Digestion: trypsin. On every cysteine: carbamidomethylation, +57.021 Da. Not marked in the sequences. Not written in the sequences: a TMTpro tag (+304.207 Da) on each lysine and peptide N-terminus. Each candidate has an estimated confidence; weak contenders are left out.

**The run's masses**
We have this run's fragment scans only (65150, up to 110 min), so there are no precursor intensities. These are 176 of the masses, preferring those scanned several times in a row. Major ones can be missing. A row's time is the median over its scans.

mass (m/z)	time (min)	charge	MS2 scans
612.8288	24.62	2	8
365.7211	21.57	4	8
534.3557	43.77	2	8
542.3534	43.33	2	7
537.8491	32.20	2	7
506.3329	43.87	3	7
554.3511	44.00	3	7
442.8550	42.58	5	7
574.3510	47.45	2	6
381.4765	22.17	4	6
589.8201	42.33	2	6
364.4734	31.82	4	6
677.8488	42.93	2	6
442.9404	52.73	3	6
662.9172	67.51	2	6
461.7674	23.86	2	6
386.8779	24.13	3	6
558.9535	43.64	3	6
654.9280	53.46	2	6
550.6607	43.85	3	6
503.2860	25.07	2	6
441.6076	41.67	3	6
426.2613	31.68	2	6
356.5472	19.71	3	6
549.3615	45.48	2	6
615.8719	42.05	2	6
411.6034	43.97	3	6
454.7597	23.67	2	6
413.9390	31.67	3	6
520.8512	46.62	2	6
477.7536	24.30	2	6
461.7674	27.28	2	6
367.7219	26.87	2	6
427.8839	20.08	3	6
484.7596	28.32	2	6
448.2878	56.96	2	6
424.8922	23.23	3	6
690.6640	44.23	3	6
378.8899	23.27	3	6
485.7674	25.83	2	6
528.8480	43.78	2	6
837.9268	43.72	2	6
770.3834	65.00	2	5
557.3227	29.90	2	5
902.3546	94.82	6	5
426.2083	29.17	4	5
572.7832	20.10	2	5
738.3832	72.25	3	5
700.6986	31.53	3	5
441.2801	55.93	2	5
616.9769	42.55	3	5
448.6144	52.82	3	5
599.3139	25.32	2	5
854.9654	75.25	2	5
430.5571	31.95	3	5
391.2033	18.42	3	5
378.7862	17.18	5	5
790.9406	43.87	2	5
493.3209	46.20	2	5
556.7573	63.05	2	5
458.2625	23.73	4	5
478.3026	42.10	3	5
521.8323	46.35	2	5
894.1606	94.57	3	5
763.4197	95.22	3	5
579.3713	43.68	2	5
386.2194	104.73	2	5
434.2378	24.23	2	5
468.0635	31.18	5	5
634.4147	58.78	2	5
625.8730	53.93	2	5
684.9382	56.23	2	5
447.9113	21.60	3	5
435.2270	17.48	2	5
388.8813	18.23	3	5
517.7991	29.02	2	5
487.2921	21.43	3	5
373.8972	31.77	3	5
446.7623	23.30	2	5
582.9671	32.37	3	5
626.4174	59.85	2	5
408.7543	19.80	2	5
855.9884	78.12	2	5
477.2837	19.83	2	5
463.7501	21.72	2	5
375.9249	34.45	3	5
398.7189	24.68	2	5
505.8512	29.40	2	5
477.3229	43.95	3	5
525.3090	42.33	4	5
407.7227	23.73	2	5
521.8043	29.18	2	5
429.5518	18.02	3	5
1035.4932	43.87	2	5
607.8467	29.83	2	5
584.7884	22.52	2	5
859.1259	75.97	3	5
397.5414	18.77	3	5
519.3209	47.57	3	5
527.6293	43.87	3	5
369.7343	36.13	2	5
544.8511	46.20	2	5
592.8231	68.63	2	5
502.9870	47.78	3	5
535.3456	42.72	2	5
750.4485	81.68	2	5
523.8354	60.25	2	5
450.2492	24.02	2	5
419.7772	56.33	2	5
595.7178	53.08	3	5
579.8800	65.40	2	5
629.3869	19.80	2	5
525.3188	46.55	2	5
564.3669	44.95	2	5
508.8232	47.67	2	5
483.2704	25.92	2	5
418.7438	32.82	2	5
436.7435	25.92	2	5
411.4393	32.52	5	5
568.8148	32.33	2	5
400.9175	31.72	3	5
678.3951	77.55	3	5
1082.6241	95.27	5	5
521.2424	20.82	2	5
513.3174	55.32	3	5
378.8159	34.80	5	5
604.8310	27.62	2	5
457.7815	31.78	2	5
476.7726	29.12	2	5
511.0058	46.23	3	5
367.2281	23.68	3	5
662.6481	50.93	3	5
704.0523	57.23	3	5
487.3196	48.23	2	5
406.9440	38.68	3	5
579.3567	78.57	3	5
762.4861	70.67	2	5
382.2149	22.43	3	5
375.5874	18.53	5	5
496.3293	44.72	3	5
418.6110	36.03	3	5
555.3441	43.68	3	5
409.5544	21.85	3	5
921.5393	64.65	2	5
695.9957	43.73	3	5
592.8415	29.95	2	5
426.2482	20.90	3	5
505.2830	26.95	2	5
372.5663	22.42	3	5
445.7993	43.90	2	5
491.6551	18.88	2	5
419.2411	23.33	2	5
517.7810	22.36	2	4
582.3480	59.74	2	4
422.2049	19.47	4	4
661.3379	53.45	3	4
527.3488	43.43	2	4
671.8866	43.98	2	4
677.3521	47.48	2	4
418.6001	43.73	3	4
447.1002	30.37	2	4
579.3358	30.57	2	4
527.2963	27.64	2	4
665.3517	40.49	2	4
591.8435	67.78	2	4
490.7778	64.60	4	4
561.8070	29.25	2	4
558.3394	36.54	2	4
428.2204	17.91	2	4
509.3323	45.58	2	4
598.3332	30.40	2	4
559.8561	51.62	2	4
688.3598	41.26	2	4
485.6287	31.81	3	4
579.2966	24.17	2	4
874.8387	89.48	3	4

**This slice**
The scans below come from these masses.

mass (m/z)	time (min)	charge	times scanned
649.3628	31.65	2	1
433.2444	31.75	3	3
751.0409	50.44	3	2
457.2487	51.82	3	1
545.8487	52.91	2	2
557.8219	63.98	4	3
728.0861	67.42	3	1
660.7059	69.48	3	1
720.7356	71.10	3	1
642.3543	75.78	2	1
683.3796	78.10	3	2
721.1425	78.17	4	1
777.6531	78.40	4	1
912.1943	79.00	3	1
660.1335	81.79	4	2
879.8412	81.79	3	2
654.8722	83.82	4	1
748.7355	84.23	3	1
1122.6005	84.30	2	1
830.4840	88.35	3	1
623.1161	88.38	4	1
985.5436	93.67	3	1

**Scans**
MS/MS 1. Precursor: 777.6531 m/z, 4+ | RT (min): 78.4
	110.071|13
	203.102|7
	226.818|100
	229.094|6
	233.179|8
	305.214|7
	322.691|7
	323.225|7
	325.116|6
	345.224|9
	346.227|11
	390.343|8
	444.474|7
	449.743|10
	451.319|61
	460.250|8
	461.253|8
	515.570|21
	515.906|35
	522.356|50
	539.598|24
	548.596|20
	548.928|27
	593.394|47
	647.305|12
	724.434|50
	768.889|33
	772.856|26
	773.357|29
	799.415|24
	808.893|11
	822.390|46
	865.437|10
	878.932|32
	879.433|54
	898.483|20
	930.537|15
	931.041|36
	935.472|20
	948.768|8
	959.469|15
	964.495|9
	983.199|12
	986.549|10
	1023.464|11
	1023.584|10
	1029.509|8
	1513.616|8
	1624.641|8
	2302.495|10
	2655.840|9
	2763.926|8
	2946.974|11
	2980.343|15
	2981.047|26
Annotation: 451.319 [y1], 522.356 [y2], 593.394 [y3], 724.434 [y4], 647.305 [b8^2], 772.856 [b10^2], 515.570 [b10^3], 822.390 [b11^2], 548.596 [b11^3], 878.932 [b12^2], 935.472 [b13^2], 110.071 [imm H], 305.214 [cleaved tag], 515.906 [b10^3 M+1], 548.928 [b11^3 M+1], 773.357 [b10^2 M+1], 879.433 [b12^2 M+1]
Best match: MDNFCHIAHNVIIGENNVMAAK via the M+1 peak (strong)

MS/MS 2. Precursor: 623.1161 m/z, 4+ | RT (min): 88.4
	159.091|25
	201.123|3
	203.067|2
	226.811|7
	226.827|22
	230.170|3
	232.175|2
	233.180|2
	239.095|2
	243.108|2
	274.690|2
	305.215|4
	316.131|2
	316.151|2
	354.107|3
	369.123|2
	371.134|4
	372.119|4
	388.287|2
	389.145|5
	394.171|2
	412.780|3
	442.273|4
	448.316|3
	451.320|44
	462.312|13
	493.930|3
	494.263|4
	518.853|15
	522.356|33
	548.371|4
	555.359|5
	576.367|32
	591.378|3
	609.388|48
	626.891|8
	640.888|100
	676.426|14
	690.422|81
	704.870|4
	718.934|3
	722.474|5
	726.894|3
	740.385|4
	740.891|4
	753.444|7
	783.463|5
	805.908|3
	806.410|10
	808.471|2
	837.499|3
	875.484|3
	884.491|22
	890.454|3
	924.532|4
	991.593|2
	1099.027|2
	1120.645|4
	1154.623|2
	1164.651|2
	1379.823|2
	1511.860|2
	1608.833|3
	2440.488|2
Annotation: 451.320 [y1], 522.356 [y2], 609.388 [y3], 722.474 [y4], 837.499 [y5], 924.532 [y6], 412.780 [b2^2], 462.312 [b3^2], 518.853 [b4^2], 576.367 [b5^2], 640.888 [b6^2], 690.422 [b7^2], 783.463 [b8^2], 884.491 [b10^2], 591.378 [y3-18], 875.484 [b10-18^2], 201.123 [internal LS], 203.067 [internal SD], 316.151 [internal SDL], 371.134 [internal WSD-18], 389.145 [internal WSD], 159.091 [imm W], 305.215 [cleaved tag]
Best match: KSVIDEVWSDLSAK (very strong)

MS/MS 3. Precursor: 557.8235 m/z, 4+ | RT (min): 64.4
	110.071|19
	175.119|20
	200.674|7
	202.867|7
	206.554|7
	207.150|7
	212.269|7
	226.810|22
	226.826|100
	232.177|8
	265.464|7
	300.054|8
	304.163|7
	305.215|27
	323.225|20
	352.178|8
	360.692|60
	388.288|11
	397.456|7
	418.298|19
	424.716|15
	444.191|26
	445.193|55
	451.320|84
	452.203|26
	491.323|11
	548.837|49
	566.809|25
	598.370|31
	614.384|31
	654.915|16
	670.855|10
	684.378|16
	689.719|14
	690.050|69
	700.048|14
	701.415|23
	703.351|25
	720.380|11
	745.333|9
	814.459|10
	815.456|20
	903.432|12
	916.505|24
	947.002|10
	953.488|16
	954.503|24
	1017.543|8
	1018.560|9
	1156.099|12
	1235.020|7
Annotation: 175.119 [y1], 304.163 [y2], 720.380 [y5], 360.692 [y5^2], 566.809 [y9^2], 418.298 [b1], 491.323 [b3^2], 548.837 [b4^2], 598.370 [b5^2], 654.915 [b6^2], 703.351 [y5-17], 352.178 [y5-17^2], 903.432 [y7-17], 305.215 [cleaved tag]
Best match: LMKDVIAEPYRER (very strong)

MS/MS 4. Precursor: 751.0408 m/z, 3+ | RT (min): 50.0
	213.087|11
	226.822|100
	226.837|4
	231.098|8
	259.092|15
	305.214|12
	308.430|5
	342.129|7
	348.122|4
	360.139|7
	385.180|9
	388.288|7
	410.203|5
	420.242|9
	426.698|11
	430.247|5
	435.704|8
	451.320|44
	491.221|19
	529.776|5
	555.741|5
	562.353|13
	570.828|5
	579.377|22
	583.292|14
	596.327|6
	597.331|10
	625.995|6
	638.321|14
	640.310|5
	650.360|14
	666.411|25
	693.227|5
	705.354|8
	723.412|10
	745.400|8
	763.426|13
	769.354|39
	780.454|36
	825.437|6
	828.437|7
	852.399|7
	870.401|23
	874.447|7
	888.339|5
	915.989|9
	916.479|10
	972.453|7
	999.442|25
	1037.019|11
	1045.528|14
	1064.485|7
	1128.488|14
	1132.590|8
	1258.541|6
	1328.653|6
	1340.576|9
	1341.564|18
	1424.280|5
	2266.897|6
Annotation: 451.320 [y1], 579.377 [y2], 666.411 [y3], 780.454 [y4], 583.292 [b2], 640.310 [b3], 769.354 [b4], 870.401 [b5], 999.442 [b6], 1128.488 [b7], 562.353 [y2-17], 763.426 [y4-17], 705.354 [b4-64], 852.399 [b5-18], 1064.485 [b7-64], 1340.576 [b9-18], 342.129 [internal ETE-18], 360.139 [internal ETE], 305.214 [cleaved tag]
Best match: MM(+15.99)GETEEETLNSQK (moderate) / M(+15.99)MGETEEETLNSQK (very weak)
The site of the modification is ambiguous.

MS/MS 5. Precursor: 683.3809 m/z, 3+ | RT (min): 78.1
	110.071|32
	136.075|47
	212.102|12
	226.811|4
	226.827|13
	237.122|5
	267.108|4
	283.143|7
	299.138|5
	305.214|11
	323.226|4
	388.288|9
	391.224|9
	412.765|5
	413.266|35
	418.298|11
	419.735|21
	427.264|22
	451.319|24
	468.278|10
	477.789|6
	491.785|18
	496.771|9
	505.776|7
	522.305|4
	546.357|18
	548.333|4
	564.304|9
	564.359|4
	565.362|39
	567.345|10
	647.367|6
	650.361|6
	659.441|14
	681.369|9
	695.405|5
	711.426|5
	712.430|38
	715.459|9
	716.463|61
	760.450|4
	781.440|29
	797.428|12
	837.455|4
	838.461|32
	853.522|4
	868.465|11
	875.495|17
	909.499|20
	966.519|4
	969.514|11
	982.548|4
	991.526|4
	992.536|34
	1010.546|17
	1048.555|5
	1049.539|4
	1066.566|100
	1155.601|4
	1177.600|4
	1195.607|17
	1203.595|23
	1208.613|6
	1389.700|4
Annotation: 522.305 [y4], 650.361 [y5], 797.428 [y6], 868.465 [y7], 969.514 [y8], 1066.566 [y9], 1195.607 [y10], 1389.700 [y12], 418.298 [b1], 546.357 [b2], 659.441 [b3], 716.463 [b4], 853.522 [b5], 427.264 [b5^2], 491.785 [b6^2], 1048.555 [y9-18], 1049.539 [y9-17], 1177.600 [y10-18], 110.071 [imm H], 305.214 [cleaved tag]
Best match: LQLGHEPTAFQSFIR (very strong)
Probable second peptide in the scan: YVDVGATYYFNK (3+), giving 451.319 [y1], 565.362 [y2], 567.345 [b2], 712.430 [y3], 781.440 [b4], 838.461 [b5], 875.495 [y4], 909.499 [b6], 1010.546 [b7]

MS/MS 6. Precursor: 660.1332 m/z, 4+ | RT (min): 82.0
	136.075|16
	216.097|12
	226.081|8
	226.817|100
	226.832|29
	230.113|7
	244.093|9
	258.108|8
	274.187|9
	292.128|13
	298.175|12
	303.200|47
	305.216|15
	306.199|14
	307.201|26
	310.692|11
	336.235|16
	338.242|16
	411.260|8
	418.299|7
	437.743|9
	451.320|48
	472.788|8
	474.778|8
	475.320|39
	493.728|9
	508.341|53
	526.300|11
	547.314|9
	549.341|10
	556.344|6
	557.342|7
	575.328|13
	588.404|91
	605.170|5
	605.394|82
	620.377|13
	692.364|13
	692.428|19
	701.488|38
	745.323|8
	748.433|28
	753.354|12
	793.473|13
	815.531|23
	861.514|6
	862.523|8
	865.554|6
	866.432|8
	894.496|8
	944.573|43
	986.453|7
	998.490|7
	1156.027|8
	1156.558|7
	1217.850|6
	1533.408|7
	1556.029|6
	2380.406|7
Annotation: 451.320 [y1], 508.341 [y2], 605.394 [y3], 303.200 [y3^2], 692.428 [y4], 793.473 [y5], 475.320 [b2], 588.404 [b3], 701.488 [b4], 815.531 [b5], 944.573 [b6], 216.097 [internal NE-28], 226.081 [internal NE-18], 230.113 [internal QT], 244.093 [internal NE], 292.128 [internal YQ], 298.175 [internal PSL], 411.260 [internal PSLI], 136.075 [imm Y], 305.216 [cleaved tag]
Best match: GIILNEPSLIAYQQTSPGK (very strong)

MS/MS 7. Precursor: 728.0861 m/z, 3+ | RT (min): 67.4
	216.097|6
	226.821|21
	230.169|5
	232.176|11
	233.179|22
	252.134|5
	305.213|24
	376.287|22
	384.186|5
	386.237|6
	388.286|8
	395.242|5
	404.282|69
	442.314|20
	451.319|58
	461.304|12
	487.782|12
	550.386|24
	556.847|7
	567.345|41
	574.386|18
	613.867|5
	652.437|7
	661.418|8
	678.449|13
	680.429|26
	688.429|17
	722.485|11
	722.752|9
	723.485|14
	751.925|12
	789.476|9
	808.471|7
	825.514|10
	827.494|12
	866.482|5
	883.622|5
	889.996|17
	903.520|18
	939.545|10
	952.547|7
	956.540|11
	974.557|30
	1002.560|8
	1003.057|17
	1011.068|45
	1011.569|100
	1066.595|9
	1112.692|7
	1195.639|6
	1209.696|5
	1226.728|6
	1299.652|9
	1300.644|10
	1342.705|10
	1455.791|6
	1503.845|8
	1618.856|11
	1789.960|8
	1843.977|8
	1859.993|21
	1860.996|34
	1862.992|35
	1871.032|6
Annotation: 451.319 [y1], 550.386 [y2], 678.449 [y3], 825.514 [y4], 889.996 [y14^2], 404.282 [b1], 461.304 [b2], 574.386 [b3], 688.429 [b4], 789.476 [b5], 903.520 [b6], 974.557 [b7], 661.418 [y3-17], 956.540 [b7-18], 376.287 [a1], 384.186 [internal TNAP], 305.213 [cleaved tag]
Best match: VGINTNAPATNFQVK (very strong)

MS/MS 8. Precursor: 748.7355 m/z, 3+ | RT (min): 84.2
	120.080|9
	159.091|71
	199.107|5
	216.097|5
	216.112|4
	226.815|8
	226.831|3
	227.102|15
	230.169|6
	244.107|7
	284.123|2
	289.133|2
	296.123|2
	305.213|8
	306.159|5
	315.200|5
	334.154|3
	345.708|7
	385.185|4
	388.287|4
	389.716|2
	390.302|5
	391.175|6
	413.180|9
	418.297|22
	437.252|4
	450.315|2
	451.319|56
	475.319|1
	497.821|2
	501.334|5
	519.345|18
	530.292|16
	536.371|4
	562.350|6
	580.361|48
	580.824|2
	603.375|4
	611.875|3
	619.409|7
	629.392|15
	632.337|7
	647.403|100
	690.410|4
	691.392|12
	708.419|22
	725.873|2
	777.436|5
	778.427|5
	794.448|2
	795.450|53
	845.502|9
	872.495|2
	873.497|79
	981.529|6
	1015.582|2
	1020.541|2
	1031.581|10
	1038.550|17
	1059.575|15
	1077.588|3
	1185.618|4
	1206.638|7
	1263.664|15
Annotation: 451.319 [y1], 580.361 [y2], 708.419 [y3], 795.450 [y4], 981.529 [y5], 1038.550 [y6], 1185.618 [y7], 418.297 [b1], 519.345 [b2], 647.403 [b3], 873.497 [b5], 1059.575 [b6], 1206.638 [b7], 1263.664 [b8], 562.350 [y2-18], 690.410 [y3-18], 691.392 [y3-17], 345.708 [y3-18^2], 777.436 [y4-18], 778.427 [y4-17], 389.716 [y4-17^2], 1020.541 [y6-18], 501.334 [b2-18], 629.392 [b3-18], 390.302 [a1], 619.409 [a3], 845.502 [a5], 1031.581 [a6], 199.107 [internal PE-28], 216.097 [internal SQ], 216.112 [internal GW-28], 227.102 [internal PE], 244.107 [internal GW], 306.159 [internal WF-28], 334.154 [internal WF], 391.175 [internal WFG], 413.180 [internal PEW], 120.080 [imm F], 159.091 [imm W], 305.213 [cleaved tag]
Best match: LTQPEWFGWSQEK (very strong)

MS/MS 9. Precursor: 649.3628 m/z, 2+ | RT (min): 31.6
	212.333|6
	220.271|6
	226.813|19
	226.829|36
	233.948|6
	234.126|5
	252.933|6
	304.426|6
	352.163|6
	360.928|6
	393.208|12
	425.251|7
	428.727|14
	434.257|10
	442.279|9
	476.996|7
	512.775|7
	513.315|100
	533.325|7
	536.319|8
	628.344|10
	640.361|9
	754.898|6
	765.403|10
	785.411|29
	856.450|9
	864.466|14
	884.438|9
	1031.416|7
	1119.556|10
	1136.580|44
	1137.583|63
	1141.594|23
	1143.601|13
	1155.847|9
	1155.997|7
Annotation: 442.279 [y4], 513.315 [y5], 628.344 [y6], 765.403 [y7], 864.466 [y8], 434.257 [b1], 533.325 [b2], 785.411 [b4], 393.208 [b4^2], 856.450 [b5], 428.727 [b5^2], 512.775 [b7^2], 425.251 [y4-17], 640.361 [p-18^2], 352.163 [internal VHD]
Best match: EVHDAPAVR (very strong)

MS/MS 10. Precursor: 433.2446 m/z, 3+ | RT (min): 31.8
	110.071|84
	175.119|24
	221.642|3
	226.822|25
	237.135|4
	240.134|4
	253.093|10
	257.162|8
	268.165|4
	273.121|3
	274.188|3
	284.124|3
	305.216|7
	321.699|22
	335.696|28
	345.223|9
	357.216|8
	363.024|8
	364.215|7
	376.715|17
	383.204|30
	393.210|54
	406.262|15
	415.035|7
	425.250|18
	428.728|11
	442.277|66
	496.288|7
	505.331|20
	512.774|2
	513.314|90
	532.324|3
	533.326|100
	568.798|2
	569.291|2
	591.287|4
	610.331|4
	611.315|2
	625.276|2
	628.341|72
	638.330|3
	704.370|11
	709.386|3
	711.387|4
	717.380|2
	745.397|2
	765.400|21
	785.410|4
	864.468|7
Same neutral mass as scan 9, in a different charge state and at about the same time. Recurring here: scan 9's b4^2, b5^2, b7^2, y4, y5, y6, y7 and y8.
Annotation: 175.119 [y1], 274.188 [y2], 345.223 [y3], 442.277 [y4], 221.642 [y4^2], 513.314 [y5], 257.162 [y5^2], 628.341 [y6], 765.400 [y7], 383.204 [y7^2], 864.468 [y8], 533.326 [b2], 335.696 [b3^2], 785.410 [b4], 393.210 [b4^2], 428.728 [b5^2], 512.774 [b7^2], 425.250 [y4-17], 496.288 [y5-17], 610.331 [y6-18], 611.315 [y6-17], 406.262 [a1], 505.331 [a2], 237.135 [internal VH], 240.134 [internal APA], 253.093 [internal HD], 268.165 [internal PAV], 284.124 [internal DAP], 110.071 [imm H], 305.216 [cleaved tag]
Best match: EVHDAPAVR (very strong)

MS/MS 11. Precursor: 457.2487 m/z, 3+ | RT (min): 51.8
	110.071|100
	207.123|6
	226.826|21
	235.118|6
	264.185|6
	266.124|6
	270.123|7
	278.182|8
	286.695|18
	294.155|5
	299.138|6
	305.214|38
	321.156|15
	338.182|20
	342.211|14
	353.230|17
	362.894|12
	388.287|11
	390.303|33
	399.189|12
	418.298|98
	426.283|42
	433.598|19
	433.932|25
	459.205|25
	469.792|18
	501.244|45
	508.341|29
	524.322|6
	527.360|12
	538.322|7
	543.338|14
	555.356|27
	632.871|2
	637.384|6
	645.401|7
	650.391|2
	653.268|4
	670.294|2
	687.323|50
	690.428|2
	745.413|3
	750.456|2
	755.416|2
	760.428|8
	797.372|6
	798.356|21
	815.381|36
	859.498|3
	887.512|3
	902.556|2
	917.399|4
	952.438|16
Annotation: 338.182 [y2], 501.244 [y3], 687.323 [y4], 815.381 [y5], 952.438 [y6], 418.298 [b1], 555.356 [b2], 278.182 [b2^2], 342.211 [b3^2], 321.156 [y2-17], 670.294 [y4-17], 798.356 [y5-17], 390.303 [a1], 527.360 [a2], 266.124 [internal HQ], 110.071 [imm H], 305.214 [cleaved tag]
Best match: IHQWYYR (very strong)

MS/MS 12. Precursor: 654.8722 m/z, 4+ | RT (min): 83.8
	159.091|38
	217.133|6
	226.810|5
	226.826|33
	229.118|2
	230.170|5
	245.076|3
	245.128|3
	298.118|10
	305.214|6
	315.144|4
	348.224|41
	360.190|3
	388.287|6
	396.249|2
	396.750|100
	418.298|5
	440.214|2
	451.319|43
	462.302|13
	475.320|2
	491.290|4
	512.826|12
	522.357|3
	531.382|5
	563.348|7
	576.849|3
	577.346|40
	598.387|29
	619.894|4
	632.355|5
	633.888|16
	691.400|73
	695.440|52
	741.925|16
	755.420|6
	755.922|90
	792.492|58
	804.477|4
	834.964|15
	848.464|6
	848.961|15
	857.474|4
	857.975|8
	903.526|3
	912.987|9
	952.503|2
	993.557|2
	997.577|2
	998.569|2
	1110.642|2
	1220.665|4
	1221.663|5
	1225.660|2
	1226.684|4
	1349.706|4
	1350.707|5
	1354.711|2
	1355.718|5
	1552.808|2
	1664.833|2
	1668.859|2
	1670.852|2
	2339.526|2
Annotation: 451.319 [y1], 598.387 [y2], 695.440 [y3], 348.224 [y3^2], 792.492 [y4], 396.750 [y4^2], 1350.707 [y8], 491.290 [b1], 462.302 [b2^2], 512.826 [b3^2], 577.346 [b4^2], 633.888 [b5^2], 691.400 [b6^2], 755.922 [b7^2], 848.961 [b8^2], 912.987 [b9^2], 903.526 [y5-17], 952.503 [b10-18^2], 217.133 [internal PF-28], 229.118 [internal ID], 245.076 [internal DE], 245.128 [internal PF], 315.144 [internal WQ], 159.091 [imm W], 305.214 [cleaved tag]
Best match: WKTEIDEWQPPFK (very strong)

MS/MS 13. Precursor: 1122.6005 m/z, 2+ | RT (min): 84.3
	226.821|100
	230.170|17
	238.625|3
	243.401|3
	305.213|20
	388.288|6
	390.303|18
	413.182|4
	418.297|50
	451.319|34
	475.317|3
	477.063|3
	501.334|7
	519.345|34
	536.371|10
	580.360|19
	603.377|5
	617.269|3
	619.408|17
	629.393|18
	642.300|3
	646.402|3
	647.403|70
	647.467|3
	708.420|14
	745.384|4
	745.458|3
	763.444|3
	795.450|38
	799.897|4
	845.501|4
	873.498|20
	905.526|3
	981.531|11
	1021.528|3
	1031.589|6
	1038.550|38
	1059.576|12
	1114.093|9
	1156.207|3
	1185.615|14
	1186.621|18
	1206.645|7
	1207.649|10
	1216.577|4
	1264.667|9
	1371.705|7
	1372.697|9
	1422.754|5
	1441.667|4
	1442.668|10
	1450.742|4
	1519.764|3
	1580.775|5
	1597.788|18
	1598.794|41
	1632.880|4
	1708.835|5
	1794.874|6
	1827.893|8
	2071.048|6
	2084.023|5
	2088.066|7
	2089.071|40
The same neutral mass as scan 8, in a different charge state and at about the same time. The peaks in common include scan 8's b7, y1, y2, y3, y4, y5, y6 and y7.
Annotation: 451.319 [y1], 580.360 [y2], 708.420 [y3], 795.450 [y4], 981.531 [y5], 1038.550 [y6], 1185.615 [y7], 1371.705 [y8], 1597.788 [y10], 418.297 [b1], 519.345 [b2], 647.403 [b3], 873.498 [b5], 1059.576 [b6], 1206.645 [b7], 1021.528 [y6-17], 1580.775 [y10-17], 1708.835 [y11-17], 501.334 [b2-18], 629.393 [b3-18], 390.303 [a1], 619.408 [a3], 845.501 [a5], 1031.589 [a6], 1114.093 [p-17^2], 413.182 [internal PEW], 617.269 [internal PEWFG], 305.213 [cleaved tag], 1186.621 [y7 M+1], 1207.649 [b7 M+1], 1372.697 [y8 M+1]
Best match: LTQPEWFGWSQEK (very strong)

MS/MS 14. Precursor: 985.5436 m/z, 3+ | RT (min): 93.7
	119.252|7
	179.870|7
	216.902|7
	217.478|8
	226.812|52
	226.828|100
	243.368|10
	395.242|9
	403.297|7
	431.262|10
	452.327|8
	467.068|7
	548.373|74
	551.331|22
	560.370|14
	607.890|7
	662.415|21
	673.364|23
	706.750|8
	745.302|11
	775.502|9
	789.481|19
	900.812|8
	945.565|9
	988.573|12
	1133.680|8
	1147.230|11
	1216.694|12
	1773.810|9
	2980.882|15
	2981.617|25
Annotation: 548.373 [y2], 662.415 [y3], 775.502 [y4], 560.370 [b3], 789.481 [b5], 988.573 [b7], 1216.694 [b9]
Best match: GVVTQAQLDELFSMENLLNPK (strong)

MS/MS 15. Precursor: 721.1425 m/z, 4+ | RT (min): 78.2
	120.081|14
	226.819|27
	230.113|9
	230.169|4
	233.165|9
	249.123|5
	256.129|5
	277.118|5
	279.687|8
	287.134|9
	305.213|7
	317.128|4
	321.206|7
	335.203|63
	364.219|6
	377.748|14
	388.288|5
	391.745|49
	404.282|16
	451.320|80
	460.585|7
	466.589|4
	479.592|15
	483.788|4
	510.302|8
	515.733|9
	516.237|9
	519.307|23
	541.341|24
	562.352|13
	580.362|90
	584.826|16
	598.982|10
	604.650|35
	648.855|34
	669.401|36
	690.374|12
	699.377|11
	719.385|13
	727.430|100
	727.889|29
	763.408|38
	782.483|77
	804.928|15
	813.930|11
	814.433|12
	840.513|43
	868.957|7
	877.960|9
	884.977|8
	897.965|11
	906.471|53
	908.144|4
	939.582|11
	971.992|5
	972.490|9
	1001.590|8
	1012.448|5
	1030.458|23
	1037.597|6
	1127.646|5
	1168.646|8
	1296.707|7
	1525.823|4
Annotation: 451.320 [y1], 580.362 [y2], 727.430 [y3], 364.219 [y3^2], 840.513 [y4], 939.582 [y5], 1127.646 [y7], 404.282 [b1], 541.341 [b2], 669.401 [b3], 335.203 [b3^2], 782.483 [b4], 391.745 [b4^2], 483.788 [b6^2], 1037.597 [b7], 519.307 [b7^2], 1168.646 [b8], 584.826 [b8^2], 1296.707 [b9], 648.855 [b9^2], 699.377 [b10^2], 727.889 [b11^2], 1525.823 [b12], 763.408 [b12^2], 813.930 [b13^2], 877.960 [b14^2], 906.471 [b15^2], 971.992 [b16^2], 562.352 [y2-18], 510.302 [b7-18^2], 690.374 [b10-18^2], 804.928 [b13-18^2], 868.957 [b14-18^2], 897.965 [b15-17^2], 230.113 [internal QT], 249.123 [internal FE-28], 256.129 [internal PSA], 277.118 [internal FE], 287.134 [internal QTG], 317.128 [internal QGM], 120.081 [imm F], 305.213 [cleaved tag], 814.433 [b13^2 M+1], 972.490 [b16^2 M+1]
Best match: VHQIPSAMQTGATQGMVLFEK (very strong)

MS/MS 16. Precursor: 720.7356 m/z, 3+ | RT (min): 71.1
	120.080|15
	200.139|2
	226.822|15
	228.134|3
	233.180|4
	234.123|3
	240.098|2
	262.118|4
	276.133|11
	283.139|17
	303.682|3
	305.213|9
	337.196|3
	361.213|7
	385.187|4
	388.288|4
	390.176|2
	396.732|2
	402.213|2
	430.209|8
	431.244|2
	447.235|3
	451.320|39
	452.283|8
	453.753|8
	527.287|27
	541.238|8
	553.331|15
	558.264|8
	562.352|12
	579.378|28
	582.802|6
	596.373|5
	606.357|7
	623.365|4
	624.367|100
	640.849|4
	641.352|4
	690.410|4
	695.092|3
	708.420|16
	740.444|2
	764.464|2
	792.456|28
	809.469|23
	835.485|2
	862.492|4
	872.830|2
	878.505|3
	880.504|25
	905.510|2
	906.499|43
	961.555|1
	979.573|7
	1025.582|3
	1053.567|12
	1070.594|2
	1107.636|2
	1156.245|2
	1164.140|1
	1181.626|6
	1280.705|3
Annotation: 451.320 [y1], 579.378 [y2], 708.420 [y3], 809.469 [y4], 880.504 [y5], 979.573 [y6], 1107.636 [y7], 452.283 [b1], 553.331 [b2], 624.367 [b3], 792.456 [b5], 906.499 [b6], 1053.567 [b7], 1181.626 [b8], 1280.705 [b9], 562.352 [y2-17], 690.410 [y3-18], 862.492 [y5-18], 961.555 [y6-18], 606.357 [b3-18], 596.373 [a3], 764.464 [a5], 878.505 [a6], 200.139 [internal QV-28], 228.134 [internal QV], 234.123 [internal NF-28], 262.118 [internal NF], 276.133 [internal FQ], 283.139 [internal PAN], 390.176 [internal NFQ], 430.209 [internal PANF], 558.264 [internal PANFQ], 120.080 [imm F], 305.213 [cleaved tag]
Best match: FTAPANFQVATEQK (very strong)

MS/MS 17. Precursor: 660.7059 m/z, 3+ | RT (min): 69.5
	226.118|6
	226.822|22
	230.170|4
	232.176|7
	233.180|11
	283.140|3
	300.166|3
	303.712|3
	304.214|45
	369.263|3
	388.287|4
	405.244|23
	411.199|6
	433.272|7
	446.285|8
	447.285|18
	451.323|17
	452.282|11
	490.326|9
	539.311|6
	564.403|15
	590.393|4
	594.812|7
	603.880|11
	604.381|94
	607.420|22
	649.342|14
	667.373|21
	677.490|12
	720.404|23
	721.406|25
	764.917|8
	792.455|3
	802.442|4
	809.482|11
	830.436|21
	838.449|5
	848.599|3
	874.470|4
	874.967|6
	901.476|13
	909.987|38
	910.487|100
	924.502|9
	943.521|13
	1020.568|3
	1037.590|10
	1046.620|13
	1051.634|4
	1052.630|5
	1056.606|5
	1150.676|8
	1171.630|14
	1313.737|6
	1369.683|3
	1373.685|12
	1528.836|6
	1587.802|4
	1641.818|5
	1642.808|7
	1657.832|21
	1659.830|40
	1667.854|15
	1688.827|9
Annotation: 607.420 [y2], 304.214 [y2^2], 809.482 [y4], 405.244 [y4^2], 924.502 [y5], 1037.590 [y6], 1150.676 [y7], 1313.737 [y8], 721.406 [y9^2], 1528.836 [y10], 764.917 [y10^2], 452.282 [b1], 539.311 [b2], 667.373 [b3], 830.436 [b4], 943.521 [b5], 1056.606 [b6], 1171.630 [b7], 1373.685 [b9], 590.393 [y2-17], 792.455 [y4-17], 1020.568 [y6-17], 802.442 [a4]
Best match: FSQYLLDSDKR (very strong)

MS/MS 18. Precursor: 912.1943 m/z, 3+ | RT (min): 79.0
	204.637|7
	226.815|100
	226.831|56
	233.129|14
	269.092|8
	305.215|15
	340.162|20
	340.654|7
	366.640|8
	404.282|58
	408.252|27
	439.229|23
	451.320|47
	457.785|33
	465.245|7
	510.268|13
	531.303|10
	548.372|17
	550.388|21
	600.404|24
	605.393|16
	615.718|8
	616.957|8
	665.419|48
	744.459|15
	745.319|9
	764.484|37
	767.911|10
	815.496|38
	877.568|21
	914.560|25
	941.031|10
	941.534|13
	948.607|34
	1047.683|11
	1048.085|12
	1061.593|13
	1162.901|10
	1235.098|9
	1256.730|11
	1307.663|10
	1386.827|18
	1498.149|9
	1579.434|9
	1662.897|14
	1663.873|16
Annotation: 451.320 [y1], 550.388 [y2], 665.419 [y3], 764.484 [y4], 877.568 [y5], 948.607 [y6], 1047.683 [y7], 1386.827 [y10], 404.282 [b1], 600.404 [b3], 744.459 [b5], 815.496 [b6], 914.560 [b7], 1061.593 [b8], 340.162 [internal PQN], 439.229 [internal PQNV], 510.268 [internal PQNVA], 305.215 [cleaved tag]
Best match: VPVSGAVM(+15.99)VSTPQNVALVDVK (very strong)

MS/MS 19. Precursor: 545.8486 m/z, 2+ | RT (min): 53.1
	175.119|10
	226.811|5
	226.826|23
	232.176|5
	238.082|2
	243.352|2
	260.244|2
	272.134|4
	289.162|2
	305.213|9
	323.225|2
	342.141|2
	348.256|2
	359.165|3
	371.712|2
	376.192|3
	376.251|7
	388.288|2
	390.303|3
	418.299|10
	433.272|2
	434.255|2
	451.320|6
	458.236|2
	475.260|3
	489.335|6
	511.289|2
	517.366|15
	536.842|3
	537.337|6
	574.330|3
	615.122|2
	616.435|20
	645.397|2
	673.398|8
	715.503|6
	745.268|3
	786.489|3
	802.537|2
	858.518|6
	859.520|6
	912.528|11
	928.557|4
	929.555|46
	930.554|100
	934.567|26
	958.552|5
Annotation: 175.119 [y1], 289.162 [y2], 376.192 [y3], 475.260 [y4], 574.330 [y5], 673.398 [y6], 418.299 [b1], 517.366 [b2], 616.435 [b3], 715.503 [b4], 802.537 [b5], 272.134 [y2-17], 359.165 [y3-17], 458.236 [y4-17], 390.303 [a1], 536.842 [p-18^2], 537.337 [p-17^2], 305.213 [cleaved tag]
Best match: LVVVSNR (very strong)

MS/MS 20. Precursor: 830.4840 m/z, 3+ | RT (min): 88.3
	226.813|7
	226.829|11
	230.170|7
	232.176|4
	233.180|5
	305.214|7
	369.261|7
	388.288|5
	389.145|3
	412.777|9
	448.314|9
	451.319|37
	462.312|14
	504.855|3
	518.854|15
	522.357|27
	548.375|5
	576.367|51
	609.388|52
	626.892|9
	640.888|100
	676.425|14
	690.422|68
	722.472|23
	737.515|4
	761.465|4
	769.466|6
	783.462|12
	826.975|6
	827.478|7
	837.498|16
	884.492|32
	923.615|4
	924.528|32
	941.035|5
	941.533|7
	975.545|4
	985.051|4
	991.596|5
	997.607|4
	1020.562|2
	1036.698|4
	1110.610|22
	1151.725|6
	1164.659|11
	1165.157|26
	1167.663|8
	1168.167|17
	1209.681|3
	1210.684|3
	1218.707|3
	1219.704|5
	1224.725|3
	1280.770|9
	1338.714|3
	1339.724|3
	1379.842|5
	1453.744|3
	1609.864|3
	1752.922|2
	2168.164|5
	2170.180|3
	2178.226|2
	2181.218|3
The same neutral mass as scan 2, at another charge and at about the same time. Shared peaks include scan 2's b8^2, b10^2, y1, y2, y3, y4, y5 and y6.
Annotation: 451.319 [y1], 522.357 [y2], 609.388 [y3], 722.472 [y4], 837.498 [y5], 924.528 [y6], 1110.610 [y7], 1209.681 [y8], 1338.714 [y9], 1453.744 [y10], 1752.922 [y13], 737.515 [b1], 369.261 [b1^2], 412.777 [b2^2], 923.615 [b3], 462.312 [b3^2], 1036.698 [b4], 518.854 [b4^2], 1151.725 [b5], 576.367 [b5^2], 1280.770 [b6], 640.888 [b6^2], 1379.842 [b7], 690.422 [b7^2], 783.462 [b8^2], 826.975 [b9^2], 884.492 [b10^2], 941.035 [b11^2], 975.545 [b12-18^2], 389.145 [internal WSD], 305.214 [cleaved tag], 827.478 [b9^2 M+1], 941.533 [b11^2 M+1], 1210.684 [y8 M+1], 1339.724 [y9 M+1]
Best match: KSVIDEVWSDLSAK (very strong)

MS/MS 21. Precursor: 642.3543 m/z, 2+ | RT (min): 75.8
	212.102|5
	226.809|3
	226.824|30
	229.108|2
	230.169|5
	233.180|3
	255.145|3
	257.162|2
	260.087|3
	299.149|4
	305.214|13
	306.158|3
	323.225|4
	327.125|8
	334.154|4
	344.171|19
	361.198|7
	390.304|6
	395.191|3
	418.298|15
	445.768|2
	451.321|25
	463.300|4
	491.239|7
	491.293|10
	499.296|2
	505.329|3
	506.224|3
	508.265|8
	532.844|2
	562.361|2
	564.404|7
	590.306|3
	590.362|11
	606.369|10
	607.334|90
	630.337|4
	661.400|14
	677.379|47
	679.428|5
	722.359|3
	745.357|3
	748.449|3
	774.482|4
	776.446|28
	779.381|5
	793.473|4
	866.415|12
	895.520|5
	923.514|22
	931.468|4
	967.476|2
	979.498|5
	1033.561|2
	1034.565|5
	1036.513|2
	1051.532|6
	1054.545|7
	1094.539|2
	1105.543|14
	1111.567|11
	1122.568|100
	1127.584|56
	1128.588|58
Annotation: 361.198 [y2], 508.265 [y3], 607.334 [y4], 722.359 [y5], 779.381 [y6], 866.415 [y7], 418.298 [b1], 505.329 [b2], 677.379 [b4], 776.446 [b5], 923.514 [b6], 344.171 [y2-17], 491.239 [y3-17], 590.306 [y4-17], 390.304 [a1], 748.449 [a5], 895.520 [a6], 260.087 [internal SGD], 305.214 [cleaved tag]
Best match: LSGDVFWR (very strong)

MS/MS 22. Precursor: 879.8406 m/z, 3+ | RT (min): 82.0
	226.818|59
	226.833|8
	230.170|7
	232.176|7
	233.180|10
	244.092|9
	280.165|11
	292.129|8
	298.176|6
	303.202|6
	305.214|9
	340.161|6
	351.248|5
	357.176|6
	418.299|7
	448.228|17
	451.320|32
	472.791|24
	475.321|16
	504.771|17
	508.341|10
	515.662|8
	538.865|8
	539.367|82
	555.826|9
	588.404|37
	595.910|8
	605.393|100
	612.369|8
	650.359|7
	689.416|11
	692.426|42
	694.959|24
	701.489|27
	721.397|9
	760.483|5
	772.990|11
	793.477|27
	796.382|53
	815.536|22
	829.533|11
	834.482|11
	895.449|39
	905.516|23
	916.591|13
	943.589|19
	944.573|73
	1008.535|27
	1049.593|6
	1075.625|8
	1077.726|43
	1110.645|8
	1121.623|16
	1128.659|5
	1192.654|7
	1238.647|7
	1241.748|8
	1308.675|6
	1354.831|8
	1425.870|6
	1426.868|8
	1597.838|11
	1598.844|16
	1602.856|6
Same neutral mass as scan 6, in a different charge state and at about the same time. Shared peaks include that scan's b5, b6, y1, y2, y3, y3^2, y4 and y5.
Annotation: 451.320 [y1], 508.341 [y2], 605.393 [y3], 303.202 [y3^2], 692.426 [y4], 793.477 [y5], 1049.593 [y7], 475.321 [b2], 588.404 [b3], 701.489 [b4], 815.536 [b5], 944.573 [b6], 1128.659 [b8], 1241.748 [b9], 1354.831 [b10], 1425.870 [b11], 1110.645 [b8-18], 280.165 [internal PSL-18], 298.176 [internal PSL], 357.176 [internal LNE], 305.214 [cleaved tag], 1426.868 [b11 M+1]
Best match: GIILNEPSLIAYQQTSPGK (very strong)
Probable second peptide in the scan: SGTMDVILAGGTENMSQMPTLPPKK (4+), giving 796.382 [b5], 895.449 [b6], 1008.535 [b7], 1077.726 [y4], 1121.623 [b8], 1192.654 [b9]

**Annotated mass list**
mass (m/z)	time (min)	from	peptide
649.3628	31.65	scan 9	EVHDAPAVR
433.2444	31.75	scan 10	EVHDAPAVR
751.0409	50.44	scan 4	MM(+15.99)GETEEETLNSQK (site uncertain)
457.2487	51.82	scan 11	IHQWYYR
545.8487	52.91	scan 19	LVVVSNR
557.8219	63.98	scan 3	LMKDVIAEPYRER
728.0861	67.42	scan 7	VGINTNAPATNFQVK
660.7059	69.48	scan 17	FSQYLLDSDKR
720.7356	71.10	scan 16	FTAPANFQVATEQK
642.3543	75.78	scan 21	LSGDVFWR
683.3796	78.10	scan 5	LQLGHEPTAFQSFIR
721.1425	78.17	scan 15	VHQIPSAMQTGATQGMVLFEK
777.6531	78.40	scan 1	MDNFCHIAHNVIIGENNVMAAK via the M+1 peak
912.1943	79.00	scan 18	VPVSGAVM(+15.99)VSTPQNVALVDVK
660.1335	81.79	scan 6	GIILNEPSLIAYQQTSPGK
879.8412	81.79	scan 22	GIILNEPSLIAYQQTSPGK
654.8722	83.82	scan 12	WKTEIDEWQPPFK
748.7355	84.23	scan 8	LTQPEWFGWSQEK
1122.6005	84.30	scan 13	LTQPEWFGWSQEK
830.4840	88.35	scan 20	KSVIDEVWSDLSAK
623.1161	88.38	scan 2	KSVIDEVWSDLSAK
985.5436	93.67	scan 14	GVVTQAQLDELFSMENLLNPK